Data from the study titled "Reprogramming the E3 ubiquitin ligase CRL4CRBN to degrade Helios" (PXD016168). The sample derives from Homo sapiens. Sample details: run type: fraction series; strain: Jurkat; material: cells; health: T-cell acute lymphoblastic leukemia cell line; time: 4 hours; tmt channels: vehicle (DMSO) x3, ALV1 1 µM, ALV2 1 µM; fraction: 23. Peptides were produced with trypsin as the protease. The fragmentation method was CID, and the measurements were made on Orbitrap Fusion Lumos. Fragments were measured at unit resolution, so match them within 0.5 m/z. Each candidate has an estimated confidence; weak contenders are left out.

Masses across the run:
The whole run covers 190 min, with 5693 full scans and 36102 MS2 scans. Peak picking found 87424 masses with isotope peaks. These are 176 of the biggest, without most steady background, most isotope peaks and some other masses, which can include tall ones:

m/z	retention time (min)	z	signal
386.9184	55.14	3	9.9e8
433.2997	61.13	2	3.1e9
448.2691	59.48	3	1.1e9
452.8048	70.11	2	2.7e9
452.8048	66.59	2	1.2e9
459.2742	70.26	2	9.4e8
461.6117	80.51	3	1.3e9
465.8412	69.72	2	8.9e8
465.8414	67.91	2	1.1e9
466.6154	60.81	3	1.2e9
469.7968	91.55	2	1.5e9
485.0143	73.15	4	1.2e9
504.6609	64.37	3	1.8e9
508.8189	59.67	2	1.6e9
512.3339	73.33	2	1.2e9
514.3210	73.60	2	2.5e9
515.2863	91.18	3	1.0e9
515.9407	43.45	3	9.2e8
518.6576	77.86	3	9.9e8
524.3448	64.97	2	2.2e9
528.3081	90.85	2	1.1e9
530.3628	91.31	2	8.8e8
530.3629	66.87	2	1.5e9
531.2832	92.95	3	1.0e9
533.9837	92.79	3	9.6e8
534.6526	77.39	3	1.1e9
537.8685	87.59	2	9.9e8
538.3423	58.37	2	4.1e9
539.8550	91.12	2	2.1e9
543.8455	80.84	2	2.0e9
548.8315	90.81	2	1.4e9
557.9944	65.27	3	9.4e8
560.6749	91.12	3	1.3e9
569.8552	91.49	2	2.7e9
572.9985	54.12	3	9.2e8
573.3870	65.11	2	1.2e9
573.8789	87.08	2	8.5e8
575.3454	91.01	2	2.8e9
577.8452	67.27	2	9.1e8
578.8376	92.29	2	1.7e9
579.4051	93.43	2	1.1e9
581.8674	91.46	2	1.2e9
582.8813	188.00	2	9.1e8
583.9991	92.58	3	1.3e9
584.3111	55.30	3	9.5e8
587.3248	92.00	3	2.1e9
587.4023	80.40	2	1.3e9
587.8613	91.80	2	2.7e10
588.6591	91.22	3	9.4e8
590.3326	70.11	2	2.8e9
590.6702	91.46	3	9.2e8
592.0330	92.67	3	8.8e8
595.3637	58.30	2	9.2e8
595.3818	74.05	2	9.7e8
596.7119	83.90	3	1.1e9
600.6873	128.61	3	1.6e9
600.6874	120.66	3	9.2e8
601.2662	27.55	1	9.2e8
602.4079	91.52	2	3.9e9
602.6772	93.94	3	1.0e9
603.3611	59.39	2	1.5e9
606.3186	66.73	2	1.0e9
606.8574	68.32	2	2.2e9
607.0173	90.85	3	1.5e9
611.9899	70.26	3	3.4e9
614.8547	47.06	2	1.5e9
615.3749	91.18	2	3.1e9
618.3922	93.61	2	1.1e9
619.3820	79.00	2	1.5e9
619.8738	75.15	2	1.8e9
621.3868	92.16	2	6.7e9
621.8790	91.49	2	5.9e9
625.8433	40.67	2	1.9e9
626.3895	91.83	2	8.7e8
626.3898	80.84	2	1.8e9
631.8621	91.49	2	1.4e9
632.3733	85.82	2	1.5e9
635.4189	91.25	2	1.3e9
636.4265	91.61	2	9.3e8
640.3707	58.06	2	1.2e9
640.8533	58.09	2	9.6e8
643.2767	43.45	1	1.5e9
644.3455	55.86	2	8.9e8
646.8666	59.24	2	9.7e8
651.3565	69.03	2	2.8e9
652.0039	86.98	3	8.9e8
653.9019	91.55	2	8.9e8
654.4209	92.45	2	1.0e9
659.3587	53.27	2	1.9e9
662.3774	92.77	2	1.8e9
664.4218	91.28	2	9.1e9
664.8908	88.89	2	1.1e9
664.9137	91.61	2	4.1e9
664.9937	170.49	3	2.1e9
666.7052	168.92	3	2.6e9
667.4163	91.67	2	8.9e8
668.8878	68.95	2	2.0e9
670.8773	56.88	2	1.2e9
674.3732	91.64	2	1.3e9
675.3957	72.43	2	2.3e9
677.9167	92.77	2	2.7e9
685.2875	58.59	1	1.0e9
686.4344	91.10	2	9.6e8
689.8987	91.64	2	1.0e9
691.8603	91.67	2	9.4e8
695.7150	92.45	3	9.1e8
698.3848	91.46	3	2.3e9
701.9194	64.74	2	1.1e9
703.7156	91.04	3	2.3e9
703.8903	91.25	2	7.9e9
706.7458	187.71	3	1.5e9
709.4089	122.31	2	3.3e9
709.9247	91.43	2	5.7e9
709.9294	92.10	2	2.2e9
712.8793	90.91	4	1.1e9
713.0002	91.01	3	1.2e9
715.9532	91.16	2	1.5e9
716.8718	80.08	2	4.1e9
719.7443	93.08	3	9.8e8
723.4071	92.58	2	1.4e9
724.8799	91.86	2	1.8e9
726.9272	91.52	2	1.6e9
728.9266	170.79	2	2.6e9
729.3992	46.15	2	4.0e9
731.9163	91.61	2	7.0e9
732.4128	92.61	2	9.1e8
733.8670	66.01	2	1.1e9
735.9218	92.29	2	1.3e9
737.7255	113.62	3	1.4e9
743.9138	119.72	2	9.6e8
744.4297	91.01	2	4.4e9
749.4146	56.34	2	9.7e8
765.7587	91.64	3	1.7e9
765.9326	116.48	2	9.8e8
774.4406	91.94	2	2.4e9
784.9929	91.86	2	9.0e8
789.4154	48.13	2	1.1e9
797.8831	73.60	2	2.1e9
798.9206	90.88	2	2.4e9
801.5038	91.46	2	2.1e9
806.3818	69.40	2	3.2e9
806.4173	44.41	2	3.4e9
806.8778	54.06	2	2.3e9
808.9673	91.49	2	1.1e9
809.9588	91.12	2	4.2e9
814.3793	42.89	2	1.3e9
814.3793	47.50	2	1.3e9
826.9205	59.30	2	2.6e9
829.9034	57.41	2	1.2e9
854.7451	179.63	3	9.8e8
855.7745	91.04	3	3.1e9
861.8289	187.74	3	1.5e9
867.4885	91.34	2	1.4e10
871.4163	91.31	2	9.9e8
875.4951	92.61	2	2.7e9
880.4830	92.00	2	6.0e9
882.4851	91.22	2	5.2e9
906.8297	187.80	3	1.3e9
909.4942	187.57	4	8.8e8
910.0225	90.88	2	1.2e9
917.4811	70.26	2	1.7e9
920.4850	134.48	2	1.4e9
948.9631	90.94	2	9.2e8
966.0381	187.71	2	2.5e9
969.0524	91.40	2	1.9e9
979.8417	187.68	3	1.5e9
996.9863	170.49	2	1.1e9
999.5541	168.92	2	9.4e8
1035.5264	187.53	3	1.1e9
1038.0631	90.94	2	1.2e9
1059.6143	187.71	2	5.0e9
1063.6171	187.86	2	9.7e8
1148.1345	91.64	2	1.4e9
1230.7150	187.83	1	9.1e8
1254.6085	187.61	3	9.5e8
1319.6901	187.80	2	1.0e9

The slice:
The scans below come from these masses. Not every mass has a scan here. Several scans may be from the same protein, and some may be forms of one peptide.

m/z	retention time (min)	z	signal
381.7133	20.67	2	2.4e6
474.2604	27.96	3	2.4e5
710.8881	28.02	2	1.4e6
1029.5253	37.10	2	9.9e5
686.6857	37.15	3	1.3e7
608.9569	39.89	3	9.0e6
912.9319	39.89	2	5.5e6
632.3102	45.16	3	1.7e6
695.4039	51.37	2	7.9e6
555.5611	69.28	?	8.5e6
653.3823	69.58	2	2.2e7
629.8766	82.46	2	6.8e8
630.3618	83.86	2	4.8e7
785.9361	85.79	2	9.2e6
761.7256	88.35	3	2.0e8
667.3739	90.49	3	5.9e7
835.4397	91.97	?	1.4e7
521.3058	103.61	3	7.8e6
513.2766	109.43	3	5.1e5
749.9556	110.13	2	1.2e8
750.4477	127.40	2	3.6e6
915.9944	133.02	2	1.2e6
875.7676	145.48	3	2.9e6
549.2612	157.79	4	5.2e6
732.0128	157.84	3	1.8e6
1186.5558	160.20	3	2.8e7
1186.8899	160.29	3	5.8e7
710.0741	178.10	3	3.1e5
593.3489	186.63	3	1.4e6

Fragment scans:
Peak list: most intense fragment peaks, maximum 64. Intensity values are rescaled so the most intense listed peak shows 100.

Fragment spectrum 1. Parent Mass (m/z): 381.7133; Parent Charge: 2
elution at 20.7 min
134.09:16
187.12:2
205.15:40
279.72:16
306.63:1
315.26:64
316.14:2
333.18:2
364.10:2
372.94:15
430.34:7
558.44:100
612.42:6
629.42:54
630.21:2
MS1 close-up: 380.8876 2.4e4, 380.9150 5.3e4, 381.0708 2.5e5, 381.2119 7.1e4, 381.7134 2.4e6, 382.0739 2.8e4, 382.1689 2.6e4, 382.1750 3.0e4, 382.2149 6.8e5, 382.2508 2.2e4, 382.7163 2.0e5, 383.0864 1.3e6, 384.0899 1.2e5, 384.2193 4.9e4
Best match: no peptide assigned

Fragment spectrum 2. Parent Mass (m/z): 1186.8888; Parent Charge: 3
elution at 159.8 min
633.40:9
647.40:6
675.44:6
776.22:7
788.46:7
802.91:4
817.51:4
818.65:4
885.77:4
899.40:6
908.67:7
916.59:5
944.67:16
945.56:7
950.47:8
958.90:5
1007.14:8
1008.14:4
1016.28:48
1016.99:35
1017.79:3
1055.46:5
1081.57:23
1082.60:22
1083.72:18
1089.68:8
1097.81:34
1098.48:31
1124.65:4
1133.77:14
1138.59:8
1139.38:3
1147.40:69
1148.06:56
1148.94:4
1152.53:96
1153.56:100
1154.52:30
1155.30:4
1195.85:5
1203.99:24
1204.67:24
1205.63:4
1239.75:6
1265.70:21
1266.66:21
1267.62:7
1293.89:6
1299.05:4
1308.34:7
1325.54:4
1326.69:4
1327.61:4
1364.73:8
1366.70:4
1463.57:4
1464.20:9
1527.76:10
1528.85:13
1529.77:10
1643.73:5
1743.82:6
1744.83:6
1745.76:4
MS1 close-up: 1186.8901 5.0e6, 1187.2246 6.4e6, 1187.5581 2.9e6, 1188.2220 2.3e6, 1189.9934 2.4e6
Best match: [+229.1629]-GMQELGVHPDQ[+0.9840]ETYTDYVIPC[+57.0215]FDSVNSAR
ID confidence: 80%
Not ruled out: [+229.1629]-GMQELGVHPDQETYTDYVIPC[+57.0215]FDSVNSAR as its M+1 isotope (5%)
Deamidation and a 13C precursor both add about 1 Da.
Source protein: Leucine-rich PPR motif-containing protein, mitochondrial (LRPPRC, P42704)
Annotation (first sequence): 1152.53 y10 | 1147.40 b18++ | 1016.28 b16++ | 1097.81 b17++ | 1203.99 b19++ | 1081.57 b8 | 1265.70 y11 | 1266.66 y11 iso1 | 944.67 b7 | 1133.77 y19++ | 1527.76 y13 | 633.40 y6 | 1364.73 y12 | 1138.59 b18-H2O++ | 945.56 b7 iso1 | 1308.34 y22++ | 908.67 b14++ | 788.46 b5 | 1743.82 y15 | 1744.83 y15 iso1 | 675.44 b4 | 1239.75 y21++ | 916.59 a7 | 1055.46 y9 | 1124.65 y19-H2O++ | 817.51 a6

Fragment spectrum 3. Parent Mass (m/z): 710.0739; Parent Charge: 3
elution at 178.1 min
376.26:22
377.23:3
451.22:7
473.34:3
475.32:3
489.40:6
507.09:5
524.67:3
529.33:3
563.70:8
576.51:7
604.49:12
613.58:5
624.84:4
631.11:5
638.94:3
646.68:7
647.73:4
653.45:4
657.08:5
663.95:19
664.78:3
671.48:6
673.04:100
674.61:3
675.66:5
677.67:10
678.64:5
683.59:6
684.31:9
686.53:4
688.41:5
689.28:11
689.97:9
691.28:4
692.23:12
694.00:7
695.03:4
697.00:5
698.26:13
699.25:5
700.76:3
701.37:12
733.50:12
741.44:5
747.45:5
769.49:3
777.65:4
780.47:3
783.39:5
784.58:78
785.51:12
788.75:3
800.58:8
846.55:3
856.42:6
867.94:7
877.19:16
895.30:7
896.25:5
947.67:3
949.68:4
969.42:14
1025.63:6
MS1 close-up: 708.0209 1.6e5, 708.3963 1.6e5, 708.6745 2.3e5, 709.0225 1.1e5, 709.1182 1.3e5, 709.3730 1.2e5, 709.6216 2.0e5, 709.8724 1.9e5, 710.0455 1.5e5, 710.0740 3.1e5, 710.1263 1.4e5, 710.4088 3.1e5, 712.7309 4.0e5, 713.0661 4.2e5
Best match: [+229.1629]-VVVSGLPPSGSWQ[+0.9840]DLK[+229.1629]
ID confidence: 85%
Source protein: Serine/arginine-rich splicing factor 1 (SRSF1, Q07955)
Annotation: 673.04 y10++ | 784.58 b6 | 376.26 y1 | 663.95 y10-H2O++ | 877.19 b15++ | 698.26 b12++ | 733.50 y4 | 785.51 b6 iso1 | 604.49 y3 | 671.48 b5 | 489.40 y2 | 377.23 y1 iso1

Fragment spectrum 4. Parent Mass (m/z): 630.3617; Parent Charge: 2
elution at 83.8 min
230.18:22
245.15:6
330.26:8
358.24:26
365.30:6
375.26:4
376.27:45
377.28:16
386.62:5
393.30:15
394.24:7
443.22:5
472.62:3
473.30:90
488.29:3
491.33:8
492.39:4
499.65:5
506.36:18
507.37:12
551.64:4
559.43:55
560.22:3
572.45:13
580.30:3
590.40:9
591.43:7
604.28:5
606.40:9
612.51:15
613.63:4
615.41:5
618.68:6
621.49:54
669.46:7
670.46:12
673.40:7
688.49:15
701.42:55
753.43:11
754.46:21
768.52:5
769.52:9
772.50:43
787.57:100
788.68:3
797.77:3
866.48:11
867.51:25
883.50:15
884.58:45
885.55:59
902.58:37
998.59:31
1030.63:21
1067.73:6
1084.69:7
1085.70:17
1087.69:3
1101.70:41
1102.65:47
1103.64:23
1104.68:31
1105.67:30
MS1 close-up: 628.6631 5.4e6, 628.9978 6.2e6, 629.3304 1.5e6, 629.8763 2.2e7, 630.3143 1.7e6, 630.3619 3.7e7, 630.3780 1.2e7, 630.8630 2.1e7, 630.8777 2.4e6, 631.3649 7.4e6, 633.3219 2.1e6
Best match: [+229.1629]-QDVEALLSR
ID confidence: 99%
Source protein: Integral membrane protein 2A (ITM2A, O43736)
Annotation: 787.57 y7 | 473.30 b2 | 885.55 b6 | 701.42 b4 | 559.43 y5 | 621.49 precursor-H2O++ | 772.50 b5 | 902.58 y8 | 998.59 b7 | 358.24 b1 or y3-NH3 | 867.51 b6-H2O | 754.46 b5-H2O | 1085.70 b8 | 688.49 y6 | 572.45 b3 | 670.46 y6-H2O | 769.52 y7-H2O | 330.26 a1 | 673.40 a4 | 1067.73 b8-H2O | 245.15 y2-NH3 | 375.26 y3 | 488.29 y4 | 788.68 y7 iso1

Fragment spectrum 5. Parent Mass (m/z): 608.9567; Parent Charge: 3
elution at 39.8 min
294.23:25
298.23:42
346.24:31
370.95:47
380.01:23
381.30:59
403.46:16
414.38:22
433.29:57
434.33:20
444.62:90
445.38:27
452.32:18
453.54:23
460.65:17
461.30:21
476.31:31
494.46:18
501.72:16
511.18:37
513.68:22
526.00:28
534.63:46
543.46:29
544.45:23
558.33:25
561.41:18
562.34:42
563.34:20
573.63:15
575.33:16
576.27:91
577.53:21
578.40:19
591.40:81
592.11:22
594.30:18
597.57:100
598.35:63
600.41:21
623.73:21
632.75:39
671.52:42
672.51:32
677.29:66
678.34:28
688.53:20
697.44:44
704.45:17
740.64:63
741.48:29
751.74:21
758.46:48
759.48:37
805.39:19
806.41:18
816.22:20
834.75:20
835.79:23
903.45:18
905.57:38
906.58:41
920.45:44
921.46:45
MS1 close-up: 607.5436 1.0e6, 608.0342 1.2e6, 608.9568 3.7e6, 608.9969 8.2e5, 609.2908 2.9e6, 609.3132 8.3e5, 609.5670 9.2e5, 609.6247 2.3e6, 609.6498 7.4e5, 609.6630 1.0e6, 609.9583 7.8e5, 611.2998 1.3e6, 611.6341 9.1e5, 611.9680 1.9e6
Best match: [+229.1629]-AIEQSFDQDESGNR
ID confidence: 99%
Source protein: Syntaxin-2 (STX2, P32856)
Annotation: 677.29 y6 | 740.64 b11++ | 433.29 y4 | 758.46 b5 | 534.63 y9++ | 920.45 y8 | 562.34 y5 | 671.52 b4 | 905.57 b6 | 511.18 b7++ | 346.24 y3 | 543.46 b3 | 678.34 y6 iso1 | 414.38 b2 | 563.34 y5 iso1 | 434.33 y4 iso1 | 805.39 y7 | 903.45 y8-NH3 | 403.46 y7++

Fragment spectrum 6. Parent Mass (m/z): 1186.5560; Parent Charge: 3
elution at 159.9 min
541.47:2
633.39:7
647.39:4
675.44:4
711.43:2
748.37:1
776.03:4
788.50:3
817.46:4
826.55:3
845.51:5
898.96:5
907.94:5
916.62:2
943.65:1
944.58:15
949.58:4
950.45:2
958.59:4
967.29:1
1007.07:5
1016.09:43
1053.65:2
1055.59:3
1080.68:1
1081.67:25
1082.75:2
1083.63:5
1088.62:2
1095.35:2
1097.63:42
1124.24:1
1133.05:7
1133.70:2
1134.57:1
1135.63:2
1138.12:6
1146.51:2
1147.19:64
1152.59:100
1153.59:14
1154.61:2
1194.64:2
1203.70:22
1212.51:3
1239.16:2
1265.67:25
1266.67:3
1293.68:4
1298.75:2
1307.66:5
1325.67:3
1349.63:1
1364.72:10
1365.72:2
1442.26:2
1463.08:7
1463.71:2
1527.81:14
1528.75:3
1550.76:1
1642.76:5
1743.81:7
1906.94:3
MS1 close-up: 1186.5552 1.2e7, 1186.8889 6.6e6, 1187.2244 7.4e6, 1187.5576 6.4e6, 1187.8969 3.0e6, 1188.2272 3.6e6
Best match: [+229.1629]-GMQELGVHPDQETYTDYVIPC[+57.0215]FDSVNSAR
ID confidence: 99%
Source protein: Leucine-rich PPR motif-containing protein, mitochondrial (LRPPRC, P42704)
Annotation: 1152.59 y10 | 1147.19 b18++ | 1016.09 b16++ | 1097.63 b17++ | 1081.67 b8 | 1265.67 y11 | 1203.70 b19++ | 944.58 b7 | 1527.81 y13 | 1153.59 y10 iso1 | 1364.72 y12 | 1133.05 y19++ | 633.39 y6 | 1743.81 y15 | 1138.12 b18-H2O++ | 907.94 b14++ | 1642.76 y14 | 898.96 b14-H2O++ | 1007.07 b16-H2O++ | 1307.66 y22++ | 845.51 b6 | 776.03 b12++ | 1293.68 b10 | 949.58 b15-H2O++ | 675.44 b4 | 958.59 b15++ | 788.50 b5 | 1266.67 y11 iso1 | 1906.94 y16 | 826.55 b13++ | 1528.75 y13 iso1 | 1055.59 y9 | 916.62 a7 | 1442.26 y25++ | 1088.62 b17-H2O++ | 1194.64 b19-H2O++ | 1053.65 a8 | 711.43 b11++ | 1239.16 y21++ | 1082.75 b8 iso1 | 1365.72 y12 iso1 | 1550.76 b12

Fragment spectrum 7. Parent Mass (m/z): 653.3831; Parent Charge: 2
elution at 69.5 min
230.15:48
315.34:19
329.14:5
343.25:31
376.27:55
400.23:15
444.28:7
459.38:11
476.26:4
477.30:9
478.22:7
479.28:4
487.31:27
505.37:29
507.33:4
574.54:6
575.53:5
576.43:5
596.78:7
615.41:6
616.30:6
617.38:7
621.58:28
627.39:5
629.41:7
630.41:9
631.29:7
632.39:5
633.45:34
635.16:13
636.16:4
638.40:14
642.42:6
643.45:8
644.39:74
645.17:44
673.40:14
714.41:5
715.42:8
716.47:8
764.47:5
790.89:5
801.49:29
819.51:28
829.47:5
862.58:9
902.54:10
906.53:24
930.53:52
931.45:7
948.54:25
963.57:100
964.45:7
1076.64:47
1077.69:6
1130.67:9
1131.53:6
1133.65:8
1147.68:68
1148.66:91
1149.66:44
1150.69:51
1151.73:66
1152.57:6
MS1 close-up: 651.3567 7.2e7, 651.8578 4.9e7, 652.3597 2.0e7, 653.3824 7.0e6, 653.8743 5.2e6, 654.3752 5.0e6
Best match: [+229.1629]-LGSWQEK[+229.1629]
ID confidence: 99%
Source protein: Rho GTPase-activating protein 27 (ARHGAP27, Q6ZUM4)
Annotation: 963.57 y6 | 644.39 precursor-H2O++ | 376.27 y1 | 930.53 b6 | 633.45 y3 | 343.25 b1 | 801.49 b5 | 505.37 y2 | 819.51 y4 | 487.31 b3 | 906.53 y5 | 315.34 a1 | 400.23 b2 | 673.40 b4 | 459.38 a3 | 902.54 a6 | 964.45 y6 iso1 | 931.45 b6 iso1 | 615.41 y3-H2O

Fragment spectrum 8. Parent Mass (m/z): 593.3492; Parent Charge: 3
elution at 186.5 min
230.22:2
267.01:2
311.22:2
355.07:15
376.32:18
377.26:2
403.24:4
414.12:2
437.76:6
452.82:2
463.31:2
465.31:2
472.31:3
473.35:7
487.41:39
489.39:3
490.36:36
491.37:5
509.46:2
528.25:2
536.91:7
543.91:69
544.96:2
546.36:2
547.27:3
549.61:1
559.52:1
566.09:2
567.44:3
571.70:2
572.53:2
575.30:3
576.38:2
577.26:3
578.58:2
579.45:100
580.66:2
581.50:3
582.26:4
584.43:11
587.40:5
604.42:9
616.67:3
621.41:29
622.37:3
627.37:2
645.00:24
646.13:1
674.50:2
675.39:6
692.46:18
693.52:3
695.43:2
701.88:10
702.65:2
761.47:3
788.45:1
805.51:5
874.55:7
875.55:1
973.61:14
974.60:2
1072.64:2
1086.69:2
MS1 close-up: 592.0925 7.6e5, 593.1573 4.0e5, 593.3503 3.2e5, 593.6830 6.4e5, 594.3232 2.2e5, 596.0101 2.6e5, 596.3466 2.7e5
Best match: [+229.1629]-VM[+15.9949]DGLLVIAMNK[+229.1629]
ID confidence: 99%
Source protein: Exosome complex component RRP45 (EXOSC9, Q06265)
Annotation: 579.45 b9++ | 543.91 b8++ | 487.41 b7++ | 490.36 y2 | 621.41 y3 | 645.00 b10++ | 692.46 y4 | 376.32 y1 | 973.61 b7 | 701.88 b11++ | 604.42 y3-NH3 | 874.55 b6 | 473.35 y2-NH3 | 675.39 y4-NH3 | 437.76 b6++ | 805.51 y5 | 491.37 y2 iso1 | 403.24 y5++ | 761.47 b5 | 472.31 y2-H2O | 622.37 y3 iso1 | 693.52 y4 iso1 | 1086.69 b8 | 566.09 y8++ | 311.22 y3++ | 377.26 y1 iso1 | 974.60 b7 iso1 | 875.55 b6 iso1

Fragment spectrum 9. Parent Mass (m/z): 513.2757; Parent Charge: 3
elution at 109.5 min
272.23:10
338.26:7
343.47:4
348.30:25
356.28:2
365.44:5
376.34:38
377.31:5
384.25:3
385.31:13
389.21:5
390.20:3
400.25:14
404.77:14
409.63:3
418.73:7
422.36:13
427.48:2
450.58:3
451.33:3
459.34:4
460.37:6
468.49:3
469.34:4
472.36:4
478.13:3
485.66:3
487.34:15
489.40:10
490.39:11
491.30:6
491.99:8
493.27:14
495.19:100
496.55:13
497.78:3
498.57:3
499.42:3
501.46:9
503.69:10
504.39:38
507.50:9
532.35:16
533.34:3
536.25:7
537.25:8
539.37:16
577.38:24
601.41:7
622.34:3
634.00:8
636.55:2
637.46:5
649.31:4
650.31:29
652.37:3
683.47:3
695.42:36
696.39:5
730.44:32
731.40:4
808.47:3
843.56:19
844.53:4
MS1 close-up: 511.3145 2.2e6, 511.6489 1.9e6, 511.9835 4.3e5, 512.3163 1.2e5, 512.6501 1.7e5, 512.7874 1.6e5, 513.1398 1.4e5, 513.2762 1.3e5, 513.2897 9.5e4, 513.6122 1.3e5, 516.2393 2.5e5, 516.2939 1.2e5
Best match: [+229.1629]-ELEEIYM[+15.9949]LPR
ID confidence: 99%
Source protein: Chromodomain-helicase-DNA-binding protein 1 (CHD1, O14646) (or a close relative)
Annotation: 695.42 y5 | 730.44 b4 | 348.30 y5++ | 577.38 b7++ | 843.56 b5 | 532.35 y4 | 404.77 y6++ | 422.36 b5++ | 385.31 y3 | 272.23 y2 | 503.69 b6++ | 507.50 precursor-H2O+++ | 601.41 b3 | 696.39 y5 iso1 | 469.34 y7++ | 731.40 b4 iso1 | 844.53 b5 iso1 | 472.36 b2 | 808.47 y6 | 533.34 y4 iso1

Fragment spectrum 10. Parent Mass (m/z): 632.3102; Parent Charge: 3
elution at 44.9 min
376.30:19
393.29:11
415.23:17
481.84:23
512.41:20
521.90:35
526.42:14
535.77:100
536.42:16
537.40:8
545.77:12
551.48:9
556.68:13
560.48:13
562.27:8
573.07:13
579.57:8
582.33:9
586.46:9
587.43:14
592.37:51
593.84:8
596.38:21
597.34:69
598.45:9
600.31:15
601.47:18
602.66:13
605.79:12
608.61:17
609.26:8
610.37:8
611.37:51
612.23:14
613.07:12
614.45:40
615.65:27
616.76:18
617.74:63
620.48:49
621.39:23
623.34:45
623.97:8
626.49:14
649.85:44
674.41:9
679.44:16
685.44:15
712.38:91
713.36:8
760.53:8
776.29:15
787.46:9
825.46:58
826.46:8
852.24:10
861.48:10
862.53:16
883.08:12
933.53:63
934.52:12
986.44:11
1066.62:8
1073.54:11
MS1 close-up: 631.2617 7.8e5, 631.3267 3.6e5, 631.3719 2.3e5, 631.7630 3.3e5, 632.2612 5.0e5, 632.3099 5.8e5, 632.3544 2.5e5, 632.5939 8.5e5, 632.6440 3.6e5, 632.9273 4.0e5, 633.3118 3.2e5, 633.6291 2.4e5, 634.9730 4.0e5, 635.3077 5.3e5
Best match: [+229.1629]-EVESMGAHLN[+0.9840]AYSTR
ID confidence: 99%
Source protein: Cytochrome b-c1 complex subunit 1, mitochondrial (UQCRC1, P31930)
Annotation: 535.77 b8++ | 712.38 y6 | 597.34 y5 | 933.53 b7 | 825.46 y7 | 592.37 b9++ | 611.37 y11++ | 649.85 b10++ | 481.84 y8++ | 862.53 b6 | 685.44 b11++ | 626.49 precursor-H2O+++ | 587.43 b3 | 526.42 y4 | 934.52 b7 iso1 | 545.77 y10++ | 787.46 b5-H2O | 598.45 y5 iso1 | 674.41 b4 | 826.46 y7 iso1 | 713.36 y6 iso1

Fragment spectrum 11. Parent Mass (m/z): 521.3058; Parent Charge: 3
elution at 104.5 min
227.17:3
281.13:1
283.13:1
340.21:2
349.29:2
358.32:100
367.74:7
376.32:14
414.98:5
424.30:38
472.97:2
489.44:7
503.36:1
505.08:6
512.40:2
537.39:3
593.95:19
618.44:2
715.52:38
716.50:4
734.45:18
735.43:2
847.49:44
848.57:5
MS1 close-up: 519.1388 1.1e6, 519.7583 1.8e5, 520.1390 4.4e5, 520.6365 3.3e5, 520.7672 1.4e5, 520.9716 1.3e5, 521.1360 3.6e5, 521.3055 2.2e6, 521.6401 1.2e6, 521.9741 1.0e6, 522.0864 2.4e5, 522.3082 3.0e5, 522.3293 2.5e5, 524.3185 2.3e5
Best match: [+229.1629]-SC[+57.0215]GSLLPELK[+229.1629]
ID confidence: 99%
Source protein: Leucine-rich PPR motif-containing protein, mitochondrial (LRPPRC, P42704)
Annotation: 358.32 y1-H2O or y4++ | 847.49 b6 | 715.52 y4 | 424.30 b6++ | 593.95 b9++ | 734.45 b5 | 376.32 y1 | 367.74 b5++ | 489.44 y2 | 414.98 y5++ | 848.57 b6 iso1 | 537.39 b8++ | 735.43 b5 iso1 | 618.44 y3

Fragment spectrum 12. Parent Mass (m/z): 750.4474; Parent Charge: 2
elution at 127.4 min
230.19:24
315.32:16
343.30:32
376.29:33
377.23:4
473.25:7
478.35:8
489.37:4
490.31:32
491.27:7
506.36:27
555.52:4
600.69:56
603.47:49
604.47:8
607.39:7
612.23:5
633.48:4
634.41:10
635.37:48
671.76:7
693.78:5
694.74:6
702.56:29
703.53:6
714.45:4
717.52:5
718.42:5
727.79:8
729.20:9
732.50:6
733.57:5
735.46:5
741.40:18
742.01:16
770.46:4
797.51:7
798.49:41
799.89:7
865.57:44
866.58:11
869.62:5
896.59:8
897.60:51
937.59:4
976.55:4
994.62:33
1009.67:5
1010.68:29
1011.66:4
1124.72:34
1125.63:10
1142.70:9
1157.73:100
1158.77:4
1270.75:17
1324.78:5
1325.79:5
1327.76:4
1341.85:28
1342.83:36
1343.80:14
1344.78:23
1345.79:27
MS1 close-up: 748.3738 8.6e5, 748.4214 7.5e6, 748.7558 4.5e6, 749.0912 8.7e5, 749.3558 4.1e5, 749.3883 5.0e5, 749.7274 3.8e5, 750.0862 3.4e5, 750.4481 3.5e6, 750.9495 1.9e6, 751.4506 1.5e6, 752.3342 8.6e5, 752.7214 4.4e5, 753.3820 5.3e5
Best match: [+229.1629]-IYQ[+0.9840]YVINK[+229.1629]
ID confidence: 99%
Source protein: CTP synthase 1 (CTPS1, P17812)
Annotation: 1157.73 y7 | 897.60 b5 | 603.47 y3 | 635.37 b3 | 865.57 y5 | 798.49 b4 | 1124.72 b7 | 376.29 y1 | 994.62 y6 | 343.30 b1 | 490.31 y2 | 702.56 y4 | 1010.68 b6 | 506.36 b2 | 741.40 precursor-H2O++ | 315.32 a1 | 866.58 y5 iso1 | 1125.63 b7 iso1 | 478.35 a2 | 604.47 y3 iso1 | 491.27 y2 iso1 | 607.39 a3 | 703.53 y4 iso1 | 869.62 a5 | 1158.77 y7 iso1 | 770.46 a4 | 377.23 y1 iso1 | 1011.66 b6 iso1

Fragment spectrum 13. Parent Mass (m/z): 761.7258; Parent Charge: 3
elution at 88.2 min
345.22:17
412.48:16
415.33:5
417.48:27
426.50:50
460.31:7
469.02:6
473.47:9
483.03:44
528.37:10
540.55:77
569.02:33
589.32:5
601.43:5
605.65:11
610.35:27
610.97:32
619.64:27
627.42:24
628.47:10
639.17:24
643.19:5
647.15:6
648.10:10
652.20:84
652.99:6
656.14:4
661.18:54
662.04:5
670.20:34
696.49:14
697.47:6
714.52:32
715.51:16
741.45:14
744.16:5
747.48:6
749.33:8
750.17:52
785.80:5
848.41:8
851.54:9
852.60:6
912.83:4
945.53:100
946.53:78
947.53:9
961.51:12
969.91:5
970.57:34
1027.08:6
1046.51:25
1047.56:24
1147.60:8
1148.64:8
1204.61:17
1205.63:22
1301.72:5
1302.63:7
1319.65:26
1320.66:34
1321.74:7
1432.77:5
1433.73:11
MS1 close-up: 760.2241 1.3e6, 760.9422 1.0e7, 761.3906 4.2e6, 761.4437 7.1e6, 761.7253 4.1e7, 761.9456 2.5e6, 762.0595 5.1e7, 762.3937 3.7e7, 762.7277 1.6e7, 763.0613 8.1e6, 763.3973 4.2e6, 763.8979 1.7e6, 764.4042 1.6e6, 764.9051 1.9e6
Best match: [+229.1629]-NALVSHLDGTTPVC[+57.0215]EDIGR
ID confidence: 99%
Source protein: Cytochrome b-c1 complex subunit 1, mitochondrial (UQCRC1, P31930)
Annotation: 945.53 y8 | 540.55 b8++ | 426.50 b6++ | 483.03 b7++ | 670.20 b11++ | 970.57 y18++ | 569.02 b9++ | 714.52 b5 | 610.35 b10-H2O++ or b4-NH3 | 619.64 b10++ | 1319.65 y12 | 1046.51 y9 | 627.42 b4 | 345.22 y3 | 1204.61 y11 | 715.51 b5 iso1 | 696.49 b5-H2O | 528.37 b3 | 628.47 b4 iso1 | 851.54 b6 | 473.47 y8++ | 1147.60 y10 | 749.33 y6 | 848.41 y7 | 1302.63 y12-NH3 | 460.31 y4 | 852.60 b6 iso1 | 589.32 y5 | 1432.77 y13 | 1301.72 y12-H2O | 415.33 b2 | 969.91 b16++

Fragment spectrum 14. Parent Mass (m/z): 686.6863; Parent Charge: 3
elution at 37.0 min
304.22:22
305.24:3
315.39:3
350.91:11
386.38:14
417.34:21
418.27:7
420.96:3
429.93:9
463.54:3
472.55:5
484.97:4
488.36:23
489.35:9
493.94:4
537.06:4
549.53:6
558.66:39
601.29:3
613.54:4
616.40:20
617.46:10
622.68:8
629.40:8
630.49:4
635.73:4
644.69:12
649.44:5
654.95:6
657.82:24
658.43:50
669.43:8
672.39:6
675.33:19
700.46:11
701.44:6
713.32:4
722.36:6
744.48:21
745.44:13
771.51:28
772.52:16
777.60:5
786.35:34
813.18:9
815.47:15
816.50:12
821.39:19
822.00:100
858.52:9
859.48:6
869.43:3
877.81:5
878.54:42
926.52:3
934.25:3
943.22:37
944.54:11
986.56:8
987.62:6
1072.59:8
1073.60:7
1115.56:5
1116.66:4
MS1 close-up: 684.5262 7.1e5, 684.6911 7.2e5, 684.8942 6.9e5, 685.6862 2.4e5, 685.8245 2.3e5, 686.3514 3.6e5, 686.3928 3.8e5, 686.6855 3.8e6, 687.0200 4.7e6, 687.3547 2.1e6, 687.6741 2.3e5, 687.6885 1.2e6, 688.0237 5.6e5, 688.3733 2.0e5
Best match: [+229.1629]-AAQEAASQEQAQQALER
ID confidence: 99%
Source protein: Peroxynitrite isomerase THAP4 (THAP4, Q8WY91)
Annotation: 558.66 b9++ | 786.35 b13++ | 771.51 b6 | 657.82 b11++ | 488.36 y4 | 304.22 y2 | 417.34 y3 | 744.48 y6 | 616.40 y5 | 821.39 b14++ | 772.52 b6 iso1 | 815.47 y7 | 386.38 b6++ | 745.44 y6 iso1 | 644.69 y11++ | 700.46 b5 | 350.91 b5++ | 617.46 y5 iso1 | 858.52 b7 | 489.35 y4 iso1 | 429.93 b7++ | 629.40 b4 | 622.68 b10++ | 986.56 b8 | 1072.59 y9 | 418.27 y3 iso1 | 987.62 b8 iso1 | 701.44 b5 iso1 | 859.48 b7 iso1 | 1115.56 b9 | 484.97 b8-H2O++ | 630.49 b4 iso1 | 537.06 y9++ | 493.94 b8++ | 926.52 y8-NH3

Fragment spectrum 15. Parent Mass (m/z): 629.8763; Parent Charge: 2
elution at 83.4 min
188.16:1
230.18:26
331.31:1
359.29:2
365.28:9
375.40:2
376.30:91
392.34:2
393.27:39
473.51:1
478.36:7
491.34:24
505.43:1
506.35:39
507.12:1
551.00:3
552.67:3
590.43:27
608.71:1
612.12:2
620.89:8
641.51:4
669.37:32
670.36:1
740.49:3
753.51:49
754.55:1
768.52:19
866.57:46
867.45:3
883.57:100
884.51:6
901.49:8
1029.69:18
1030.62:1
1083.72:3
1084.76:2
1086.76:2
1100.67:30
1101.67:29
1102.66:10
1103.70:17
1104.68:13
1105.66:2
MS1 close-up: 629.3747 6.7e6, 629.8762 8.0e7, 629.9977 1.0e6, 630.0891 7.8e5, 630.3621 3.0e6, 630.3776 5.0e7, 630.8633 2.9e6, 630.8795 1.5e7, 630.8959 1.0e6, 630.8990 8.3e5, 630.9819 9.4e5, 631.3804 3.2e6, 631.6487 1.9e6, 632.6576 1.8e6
Best match: none found

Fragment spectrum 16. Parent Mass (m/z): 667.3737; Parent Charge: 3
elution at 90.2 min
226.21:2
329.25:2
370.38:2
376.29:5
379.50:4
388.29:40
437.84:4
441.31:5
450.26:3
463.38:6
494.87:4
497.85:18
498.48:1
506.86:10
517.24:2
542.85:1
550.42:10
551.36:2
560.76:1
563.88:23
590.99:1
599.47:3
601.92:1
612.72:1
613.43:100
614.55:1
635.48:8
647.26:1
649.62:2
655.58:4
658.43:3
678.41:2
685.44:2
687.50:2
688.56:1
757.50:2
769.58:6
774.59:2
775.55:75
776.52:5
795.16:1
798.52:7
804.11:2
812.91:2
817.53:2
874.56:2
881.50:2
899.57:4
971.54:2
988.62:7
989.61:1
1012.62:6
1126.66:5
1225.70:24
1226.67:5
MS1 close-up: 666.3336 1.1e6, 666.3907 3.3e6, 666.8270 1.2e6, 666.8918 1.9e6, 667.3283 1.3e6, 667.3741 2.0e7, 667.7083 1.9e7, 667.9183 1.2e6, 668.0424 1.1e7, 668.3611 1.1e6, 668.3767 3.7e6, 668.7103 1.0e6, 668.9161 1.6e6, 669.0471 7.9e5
Best match: [+229.1629]-NDPEITINVPQSSK[+229.1629]
ID confidence: 99%
Source protein: Origin recognition complex subunit 2 (ORC2, Q13416)
Annotation: 613.43 b9++ | 775.55 y5 | 388.29 y5++ | 1225.70 b9 | 563.88 b8++ | 497.85 b7-H2O++ | 506.86 b7++ | 550.42 y3 | 798.52 b5 | 988.62 y7 | 463.38 y2 | 769.58 b12++ | 1012.62 b7 | 441.31 b2-H2O | 776.52 y5 iso1 | 1226.67 b9 iso1 | 376.29 y1 | 1126.66 b8 | 437.84 y6++ | 899.57 b6 | 494.87 y7++ | 658.43 y10++ | 874.56 y6 | 881.50 b6-H2O | 804.11 b13-H2O++ | 812.91 b13++ | 685.44 b4 | 989.61 y7 iso1

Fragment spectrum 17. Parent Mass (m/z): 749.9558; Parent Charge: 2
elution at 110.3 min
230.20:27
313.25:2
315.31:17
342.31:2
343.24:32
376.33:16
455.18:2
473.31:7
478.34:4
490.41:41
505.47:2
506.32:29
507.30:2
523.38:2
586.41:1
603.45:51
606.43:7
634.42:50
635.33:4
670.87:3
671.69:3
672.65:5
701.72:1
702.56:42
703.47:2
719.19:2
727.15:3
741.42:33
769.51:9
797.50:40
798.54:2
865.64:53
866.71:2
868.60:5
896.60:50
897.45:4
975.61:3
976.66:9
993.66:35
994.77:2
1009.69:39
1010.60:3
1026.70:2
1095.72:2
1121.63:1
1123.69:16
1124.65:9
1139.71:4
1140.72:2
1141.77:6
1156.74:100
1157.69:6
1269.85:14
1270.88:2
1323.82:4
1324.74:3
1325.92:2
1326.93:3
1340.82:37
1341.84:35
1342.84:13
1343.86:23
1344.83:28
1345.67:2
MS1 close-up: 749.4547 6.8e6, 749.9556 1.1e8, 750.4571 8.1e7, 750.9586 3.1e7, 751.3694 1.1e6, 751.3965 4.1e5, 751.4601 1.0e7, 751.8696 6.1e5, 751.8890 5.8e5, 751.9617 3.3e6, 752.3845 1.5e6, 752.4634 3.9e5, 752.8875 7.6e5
Relative to scan 12, the neutral mass is about 0.98 Da lighter. Shared peaks include that scan's b1, b2, y1, y2, y3, y4 and y5.
Best match: [+229.1629]-IYQYVINK[+229.1629]
ID confidence: 99%
Source protein: CTP synthase 1 (CTPS1, P17812)
Annotation: 1156.74 y7 | 865.64 y5 | 603.45 y3 | 896.60 b5 | 634.42 b3 | 702.56 y4 | 490.41 y2 | 797.50 b4 | 1009.69 b6 | 993.66 y6 | 741.42 precursor-H2O++ | 343.24 b1 | 506.32 b2 | 315.31 a1 | 1123.69 b7 | 376.33 y1 | 1124.65 b7 iso1 | 769.51 a4 | 976.66 y6-NH3 | 606.43 a3 | 473.31 y2-NH3 | 1157.69 y7 iso1 | 868.60 a5 | 1139.71 y7-NH3 | 897.45 b5 iso1 | 635.33 b3 iso1 | 478.34 a2 | 975.61 y6-H2O | 1010.60 b6 iso1 | 703.47 y4 iso1 | 1140.72 y7-NH3 iso1 | 507.30 b2 iso1 | 994.77 y6 iso1 | 866.71 y5 iso1 | 798.54 b4 iso1

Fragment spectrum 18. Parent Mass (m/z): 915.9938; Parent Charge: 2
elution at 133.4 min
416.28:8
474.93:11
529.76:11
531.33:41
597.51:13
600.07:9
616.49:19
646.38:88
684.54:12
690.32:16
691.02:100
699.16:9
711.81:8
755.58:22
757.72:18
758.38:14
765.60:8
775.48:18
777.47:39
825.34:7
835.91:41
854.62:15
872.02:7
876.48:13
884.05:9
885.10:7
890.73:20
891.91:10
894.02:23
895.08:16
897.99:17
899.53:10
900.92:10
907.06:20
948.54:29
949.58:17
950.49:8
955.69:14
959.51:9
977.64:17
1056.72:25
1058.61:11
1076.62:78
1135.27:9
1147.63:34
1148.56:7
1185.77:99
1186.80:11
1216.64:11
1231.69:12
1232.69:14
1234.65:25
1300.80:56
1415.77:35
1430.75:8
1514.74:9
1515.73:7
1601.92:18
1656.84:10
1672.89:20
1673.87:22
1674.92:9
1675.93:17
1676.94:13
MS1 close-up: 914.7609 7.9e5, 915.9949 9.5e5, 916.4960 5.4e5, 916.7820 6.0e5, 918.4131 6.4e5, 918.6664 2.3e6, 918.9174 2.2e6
Best match: [+229.1629]-WDDETTVASPVILR
ID confidence: 99%
Source protein: 1-phosphatidylinositol 4,5-bisphosphate phosphodiesterase beta-2 (PLCB2, Q00722)
Annotation: 1185.77 y11 | 646.38 b3 | 1076.62 b7 | 1300.80 y12 | 531.33 b2 | 1415.77 y13 | 1147.63 b8 | 1056.72 y10 | 1234.65 b9 | 755.58 y7 | 907.06 precursor-H2O++ | 775.48 b4 | 977.64 b6 | 854.62 y8 | 955.69 y9 | 597.51 y5 | 876.48 b5 | 684.54 y6 | 1186.80 y11 iso1 | 1216.64 b9-H2O | 1058.61 b7-H2O | 1656.84 b13 | 959.51 b6-H2O | 1430.75 b11 | 416.28 b1 | 1148.56 b8 iso1

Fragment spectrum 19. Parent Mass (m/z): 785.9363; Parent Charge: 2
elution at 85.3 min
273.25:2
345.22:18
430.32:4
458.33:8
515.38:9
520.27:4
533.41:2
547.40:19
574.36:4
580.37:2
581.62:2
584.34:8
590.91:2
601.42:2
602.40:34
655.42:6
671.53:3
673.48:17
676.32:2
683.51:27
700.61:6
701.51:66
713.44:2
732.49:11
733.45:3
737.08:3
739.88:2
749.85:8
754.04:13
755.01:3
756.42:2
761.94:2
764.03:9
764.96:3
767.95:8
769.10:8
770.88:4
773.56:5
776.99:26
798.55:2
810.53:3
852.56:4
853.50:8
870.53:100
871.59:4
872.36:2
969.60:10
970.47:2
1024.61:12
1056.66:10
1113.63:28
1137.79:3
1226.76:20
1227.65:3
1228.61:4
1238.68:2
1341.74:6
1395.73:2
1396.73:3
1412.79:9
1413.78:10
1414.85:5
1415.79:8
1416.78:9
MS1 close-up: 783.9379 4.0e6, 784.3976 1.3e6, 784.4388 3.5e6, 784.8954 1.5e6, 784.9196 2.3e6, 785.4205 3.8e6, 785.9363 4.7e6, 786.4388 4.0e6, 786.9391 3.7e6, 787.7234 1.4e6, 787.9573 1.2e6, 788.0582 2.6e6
Best match: [+229.1629]-DLGSVPPELTASR
ID confidence: 99%
Source protein: Segment polarity protein dishevelled homolog DVL-2 (DVL2, O14641)
Annotation: 870.53 y8 | 701.51 b5 | 602.40 b4 | 1113.63 y11 | 683.51 b5-H2O | 776.99 precursor-H2O++ | 1226.76 y12 | 547.40 y5 | 345.22 b1 | 673.48 a5 | 1024.61 b8 | 969.60 y9 | 1056.66 y10 | 515.38 b3 | 853.50 y8-NH3 | 458.33 b2 | 584.34 b4-H2O | 773.56 y7 | 574.36 a4 | 430.32 a2 | 871.59 y8 iso1 | 852.56 y8-H2O | 1137.79 b9 | 1396.73 b12 | 1227.65 y12 iso1 | 798.55 b6 | 756.42 y7-NH3 | 1238.68 b10 | 970.47 y9 iso1

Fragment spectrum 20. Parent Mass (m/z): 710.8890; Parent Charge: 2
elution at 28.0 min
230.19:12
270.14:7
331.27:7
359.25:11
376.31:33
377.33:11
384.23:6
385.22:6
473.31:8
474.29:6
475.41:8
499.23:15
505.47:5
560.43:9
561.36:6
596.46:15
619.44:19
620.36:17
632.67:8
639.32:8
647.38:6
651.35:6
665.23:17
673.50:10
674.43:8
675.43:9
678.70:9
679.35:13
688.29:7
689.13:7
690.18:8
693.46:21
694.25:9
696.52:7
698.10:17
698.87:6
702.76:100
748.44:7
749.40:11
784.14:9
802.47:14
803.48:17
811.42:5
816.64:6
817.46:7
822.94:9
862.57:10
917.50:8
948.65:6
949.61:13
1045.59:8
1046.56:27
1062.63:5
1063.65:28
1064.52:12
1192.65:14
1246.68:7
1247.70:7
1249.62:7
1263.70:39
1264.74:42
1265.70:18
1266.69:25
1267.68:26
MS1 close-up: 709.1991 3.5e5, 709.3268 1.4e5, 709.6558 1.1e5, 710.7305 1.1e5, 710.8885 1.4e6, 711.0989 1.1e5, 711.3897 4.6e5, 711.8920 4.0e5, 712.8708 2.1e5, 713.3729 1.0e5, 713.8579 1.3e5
Best match: [+229.1629]-ENSLENEK[+229.1629]
ID confidence: 99%
Source protein: Glomulin (GLMN, Q92990)
Annotation: 702.76 precursor-NH3++ | 376.31 y1 | 619.44 y3 | 802.47 b5 | 377.33 y1 iso1 | 359.25 b1 | 673.50 b4 | 560.43 b3 | 1045.59 b7 | 473.31 b2 | 331.27 a1 | 748.44 y4 | 948.65 y6 | 505.47 y2 | 1062.63 y7

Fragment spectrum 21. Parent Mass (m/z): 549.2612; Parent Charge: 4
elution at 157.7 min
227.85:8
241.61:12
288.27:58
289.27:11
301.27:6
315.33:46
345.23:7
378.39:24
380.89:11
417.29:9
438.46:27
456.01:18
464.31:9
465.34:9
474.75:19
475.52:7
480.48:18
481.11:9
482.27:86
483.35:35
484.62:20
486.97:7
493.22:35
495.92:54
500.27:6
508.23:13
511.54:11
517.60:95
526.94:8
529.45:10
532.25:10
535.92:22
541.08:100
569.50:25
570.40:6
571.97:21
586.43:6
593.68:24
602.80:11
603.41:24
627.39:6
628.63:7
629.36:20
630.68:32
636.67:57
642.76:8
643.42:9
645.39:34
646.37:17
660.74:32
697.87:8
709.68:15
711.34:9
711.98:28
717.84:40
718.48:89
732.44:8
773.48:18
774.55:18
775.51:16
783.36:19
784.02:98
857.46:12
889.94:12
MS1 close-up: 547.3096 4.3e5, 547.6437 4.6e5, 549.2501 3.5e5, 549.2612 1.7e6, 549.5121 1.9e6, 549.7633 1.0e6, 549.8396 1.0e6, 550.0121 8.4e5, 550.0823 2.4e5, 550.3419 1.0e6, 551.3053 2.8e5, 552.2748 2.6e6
Best match: [+229.1629]-DHFMDDFFHQVEEIR
ID confidence: 99%
Source protein: Syntaxin-2 (STX2, P32856)
Annotation: 517.60 b10+++ | 482.27 b2 | 288.27 y2 | 636.67 b13+++ | 495.92 b6++ | 315.33 b3++ | 717.84 y11++ | 483.35 b2 iso1 | 645.39 y5 | 660.74 y10++ | 438.46 b5++ | 569.50 b7++ | 571.97 y13+++ | 629.36 b3 | 783.36 y12++ | 456.01 y7++ | 773.48 y6 | 646.37 y5 iso1 | 241.61 b2++ | 602.80 y9++ | 380.89 b4++ | 529.45 y8++ | 711.34 b9++ | 464.31 b2-H2O | 417.29 y3 | 642.76 b8++ | 732.44 a4 | 345.23 b1 | 627.39 y5-H2O

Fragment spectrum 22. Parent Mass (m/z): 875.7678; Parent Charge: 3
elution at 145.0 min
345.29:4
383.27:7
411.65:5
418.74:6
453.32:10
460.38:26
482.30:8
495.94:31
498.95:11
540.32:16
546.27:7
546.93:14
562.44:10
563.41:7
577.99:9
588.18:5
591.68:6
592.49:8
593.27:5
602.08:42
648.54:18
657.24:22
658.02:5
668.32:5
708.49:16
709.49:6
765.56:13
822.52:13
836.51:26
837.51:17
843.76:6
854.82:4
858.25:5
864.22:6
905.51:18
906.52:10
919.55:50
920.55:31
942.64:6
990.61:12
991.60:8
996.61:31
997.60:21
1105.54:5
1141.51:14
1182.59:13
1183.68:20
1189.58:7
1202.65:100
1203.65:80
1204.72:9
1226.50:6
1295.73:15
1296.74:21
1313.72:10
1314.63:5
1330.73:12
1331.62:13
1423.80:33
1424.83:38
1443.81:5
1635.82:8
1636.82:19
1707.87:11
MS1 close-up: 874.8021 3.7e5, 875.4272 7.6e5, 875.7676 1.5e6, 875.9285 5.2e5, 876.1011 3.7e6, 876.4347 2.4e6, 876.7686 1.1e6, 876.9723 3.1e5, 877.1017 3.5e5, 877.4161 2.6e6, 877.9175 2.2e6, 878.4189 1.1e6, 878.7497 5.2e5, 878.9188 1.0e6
Best match: [+229.1629]-YFPAQC[+57.0215]WLQPDAPGPGEHGLR
ID confidence: 99%
Source protein: ATPase SWSAP1 (SWSAP1, Q6NVH7)
Annotation: 1202.65 y12 | 1203.65 y12 iso1 | 919.55 y9 | 602.08 y12++ | 1423.80 b9 | 920.55 y9 iso1 | 495.94 y10++ | 996.61 b6 | 460.38 y9++ | 836.51 b5 | 997.60 b6 iso1 | 648.54 b8++ | 837.51 b5 iso1 | 708.49 b4 | 540.32 b2 | 1295.73 b8 | 1141.51 b18++ | 822.52 y8 | 1182.59 b7 | 765.56 y7 | 1331.62 y13 iso1 | 990.61 y10 | 1330.73 y13 | 498.95 b6++ | 1313.72 y13-NH3 | 482.30 y4 | 1635.82 b11 | 991.60 y10 iso1 | 383.27 y7++ | 1226.50 b20++ | 709.49 b4 iso1 | 411.65 y8++ | 668.32 y6 | 1314.63 y13-NH3 iso1 | 1105.54 y11 | 1443.81 y14 | 345.29 y3

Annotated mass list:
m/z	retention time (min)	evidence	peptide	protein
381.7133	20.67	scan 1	unassigned	-
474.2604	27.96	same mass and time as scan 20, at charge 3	[+229.1629]-ENSLENEK[+229.1629]	GLMN
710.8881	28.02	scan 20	[+229.1629]-ENSLENEK[+229.1629]	GLMN
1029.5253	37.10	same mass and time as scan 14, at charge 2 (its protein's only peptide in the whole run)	[+229.1629]-AAQEAASQEQAQQALER	THAP4 (rests on one peptide)
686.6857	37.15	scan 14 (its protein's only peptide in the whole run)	[+229.1629]-AAQEAASQEQAQQALER	THAP4 (rests on one peptide)
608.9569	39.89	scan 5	[+229.1629]-AIEQSFDQDESGNR	STX2
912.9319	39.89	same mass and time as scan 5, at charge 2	[+229.1629]-AIEQSFDQDESGNR	STX2
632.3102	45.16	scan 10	[+229.1629]-EVESMGAHLN[+0.9840]AYSTR	UQCRC1
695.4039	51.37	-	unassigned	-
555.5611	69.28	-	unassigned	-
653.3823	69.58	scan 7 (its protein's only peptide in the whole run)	[+229.1629]-LGSWQEK[+229.1629]	ARHGAP27 (rests on one peptide)
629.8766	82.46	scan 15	unassigned	-
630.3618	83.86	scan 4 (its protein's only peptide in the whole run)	[+229.1629]-QDVEALLSR	ITM2A (rests on one peptide)
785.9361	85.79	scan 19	[+229.1629]-DLGSVPPELTASR	DVL2
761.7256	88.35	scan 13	[+229.1629]-NALVSHLDGTTPVC[+57.0215]EDIGR	UQCRC1
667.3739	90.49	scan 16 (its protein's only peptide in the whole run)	[+229.1629]-NDPEITINVPQSSK[+229.1629]	ORC2 (rests on one peptide)
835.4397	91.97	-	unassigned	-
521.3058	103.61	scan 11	[+229.1629]-SC[+57.0215]GSLLPELK[+229.1629]	LRPPRC
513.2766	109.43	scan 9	[+229.1629]-ELEEIYM[+15.9949]LPR	CHD1 (or a close relative)
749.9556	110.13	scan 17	[+229.1629]-IYQYVINK[+229.1629]	CTPS1
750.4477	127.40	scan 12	[+229.1629]-IYQ[+0.9840]YVINK[+229.1629]	CTPS1
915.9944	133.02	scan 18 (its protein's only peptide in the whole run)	[+229.1629]-WDDETTVASPVILR	PLCB2 (rests on one peptide)
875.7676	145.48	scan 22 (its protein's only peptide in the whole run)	[+229.1629]-YFPAQC[+57.0215]WLQPDAPGPGEHGLR	SWSAP1 (rests on one peptide)
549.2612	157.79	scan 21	[+229.1629]-DHFMDDFFHQVEEIR	STX2
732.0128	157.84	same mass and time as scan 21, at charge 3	[+229.1629]-DHFMDDFFHQVEEIR	STX2
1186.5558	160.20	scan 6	[+229.1629]-GMQELGVHPDQETYTDYVIPC[+57.0215]FDSVNSAR	LRPPRC
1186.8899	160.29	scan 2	[+229.1629]-GMQELGVHPDQ[+0.9840]ETYTDYVIPC[+57.0215]FDSVNSAR (uncertain)	LRPPRC
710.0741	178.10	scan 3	[+229.1629]-VVVSGLPPSGSWQ[+0.9840]DLK[+229.1629]	SRSF1
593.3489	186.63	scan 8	[+229.1629]-VM[+15.9949]DGLLVIAMNK[+229.1629]	EXOSC9

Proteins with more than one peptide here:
- Scans 2, 6 and 11: 2 peptides of Leucine-rich PPR motif-containing protein, mitochondrial (LRPPRC, P42704). These scans cover residues 129-138 and 464-492 of its 1394 residues.
- Scans 5 and 21: 2 peptides of Syntaxin-2 (STX2, P32856). These scans cover residues 26-40 and 94-107 of its 288 residues.
- Scans 10 and 13: 2 peptides of Cytochrome b-c1 complex subunit 1, mitochondrial (UQCRC1, P31930). These scans cover residues 112-126 and 397-415 of its 480 residues.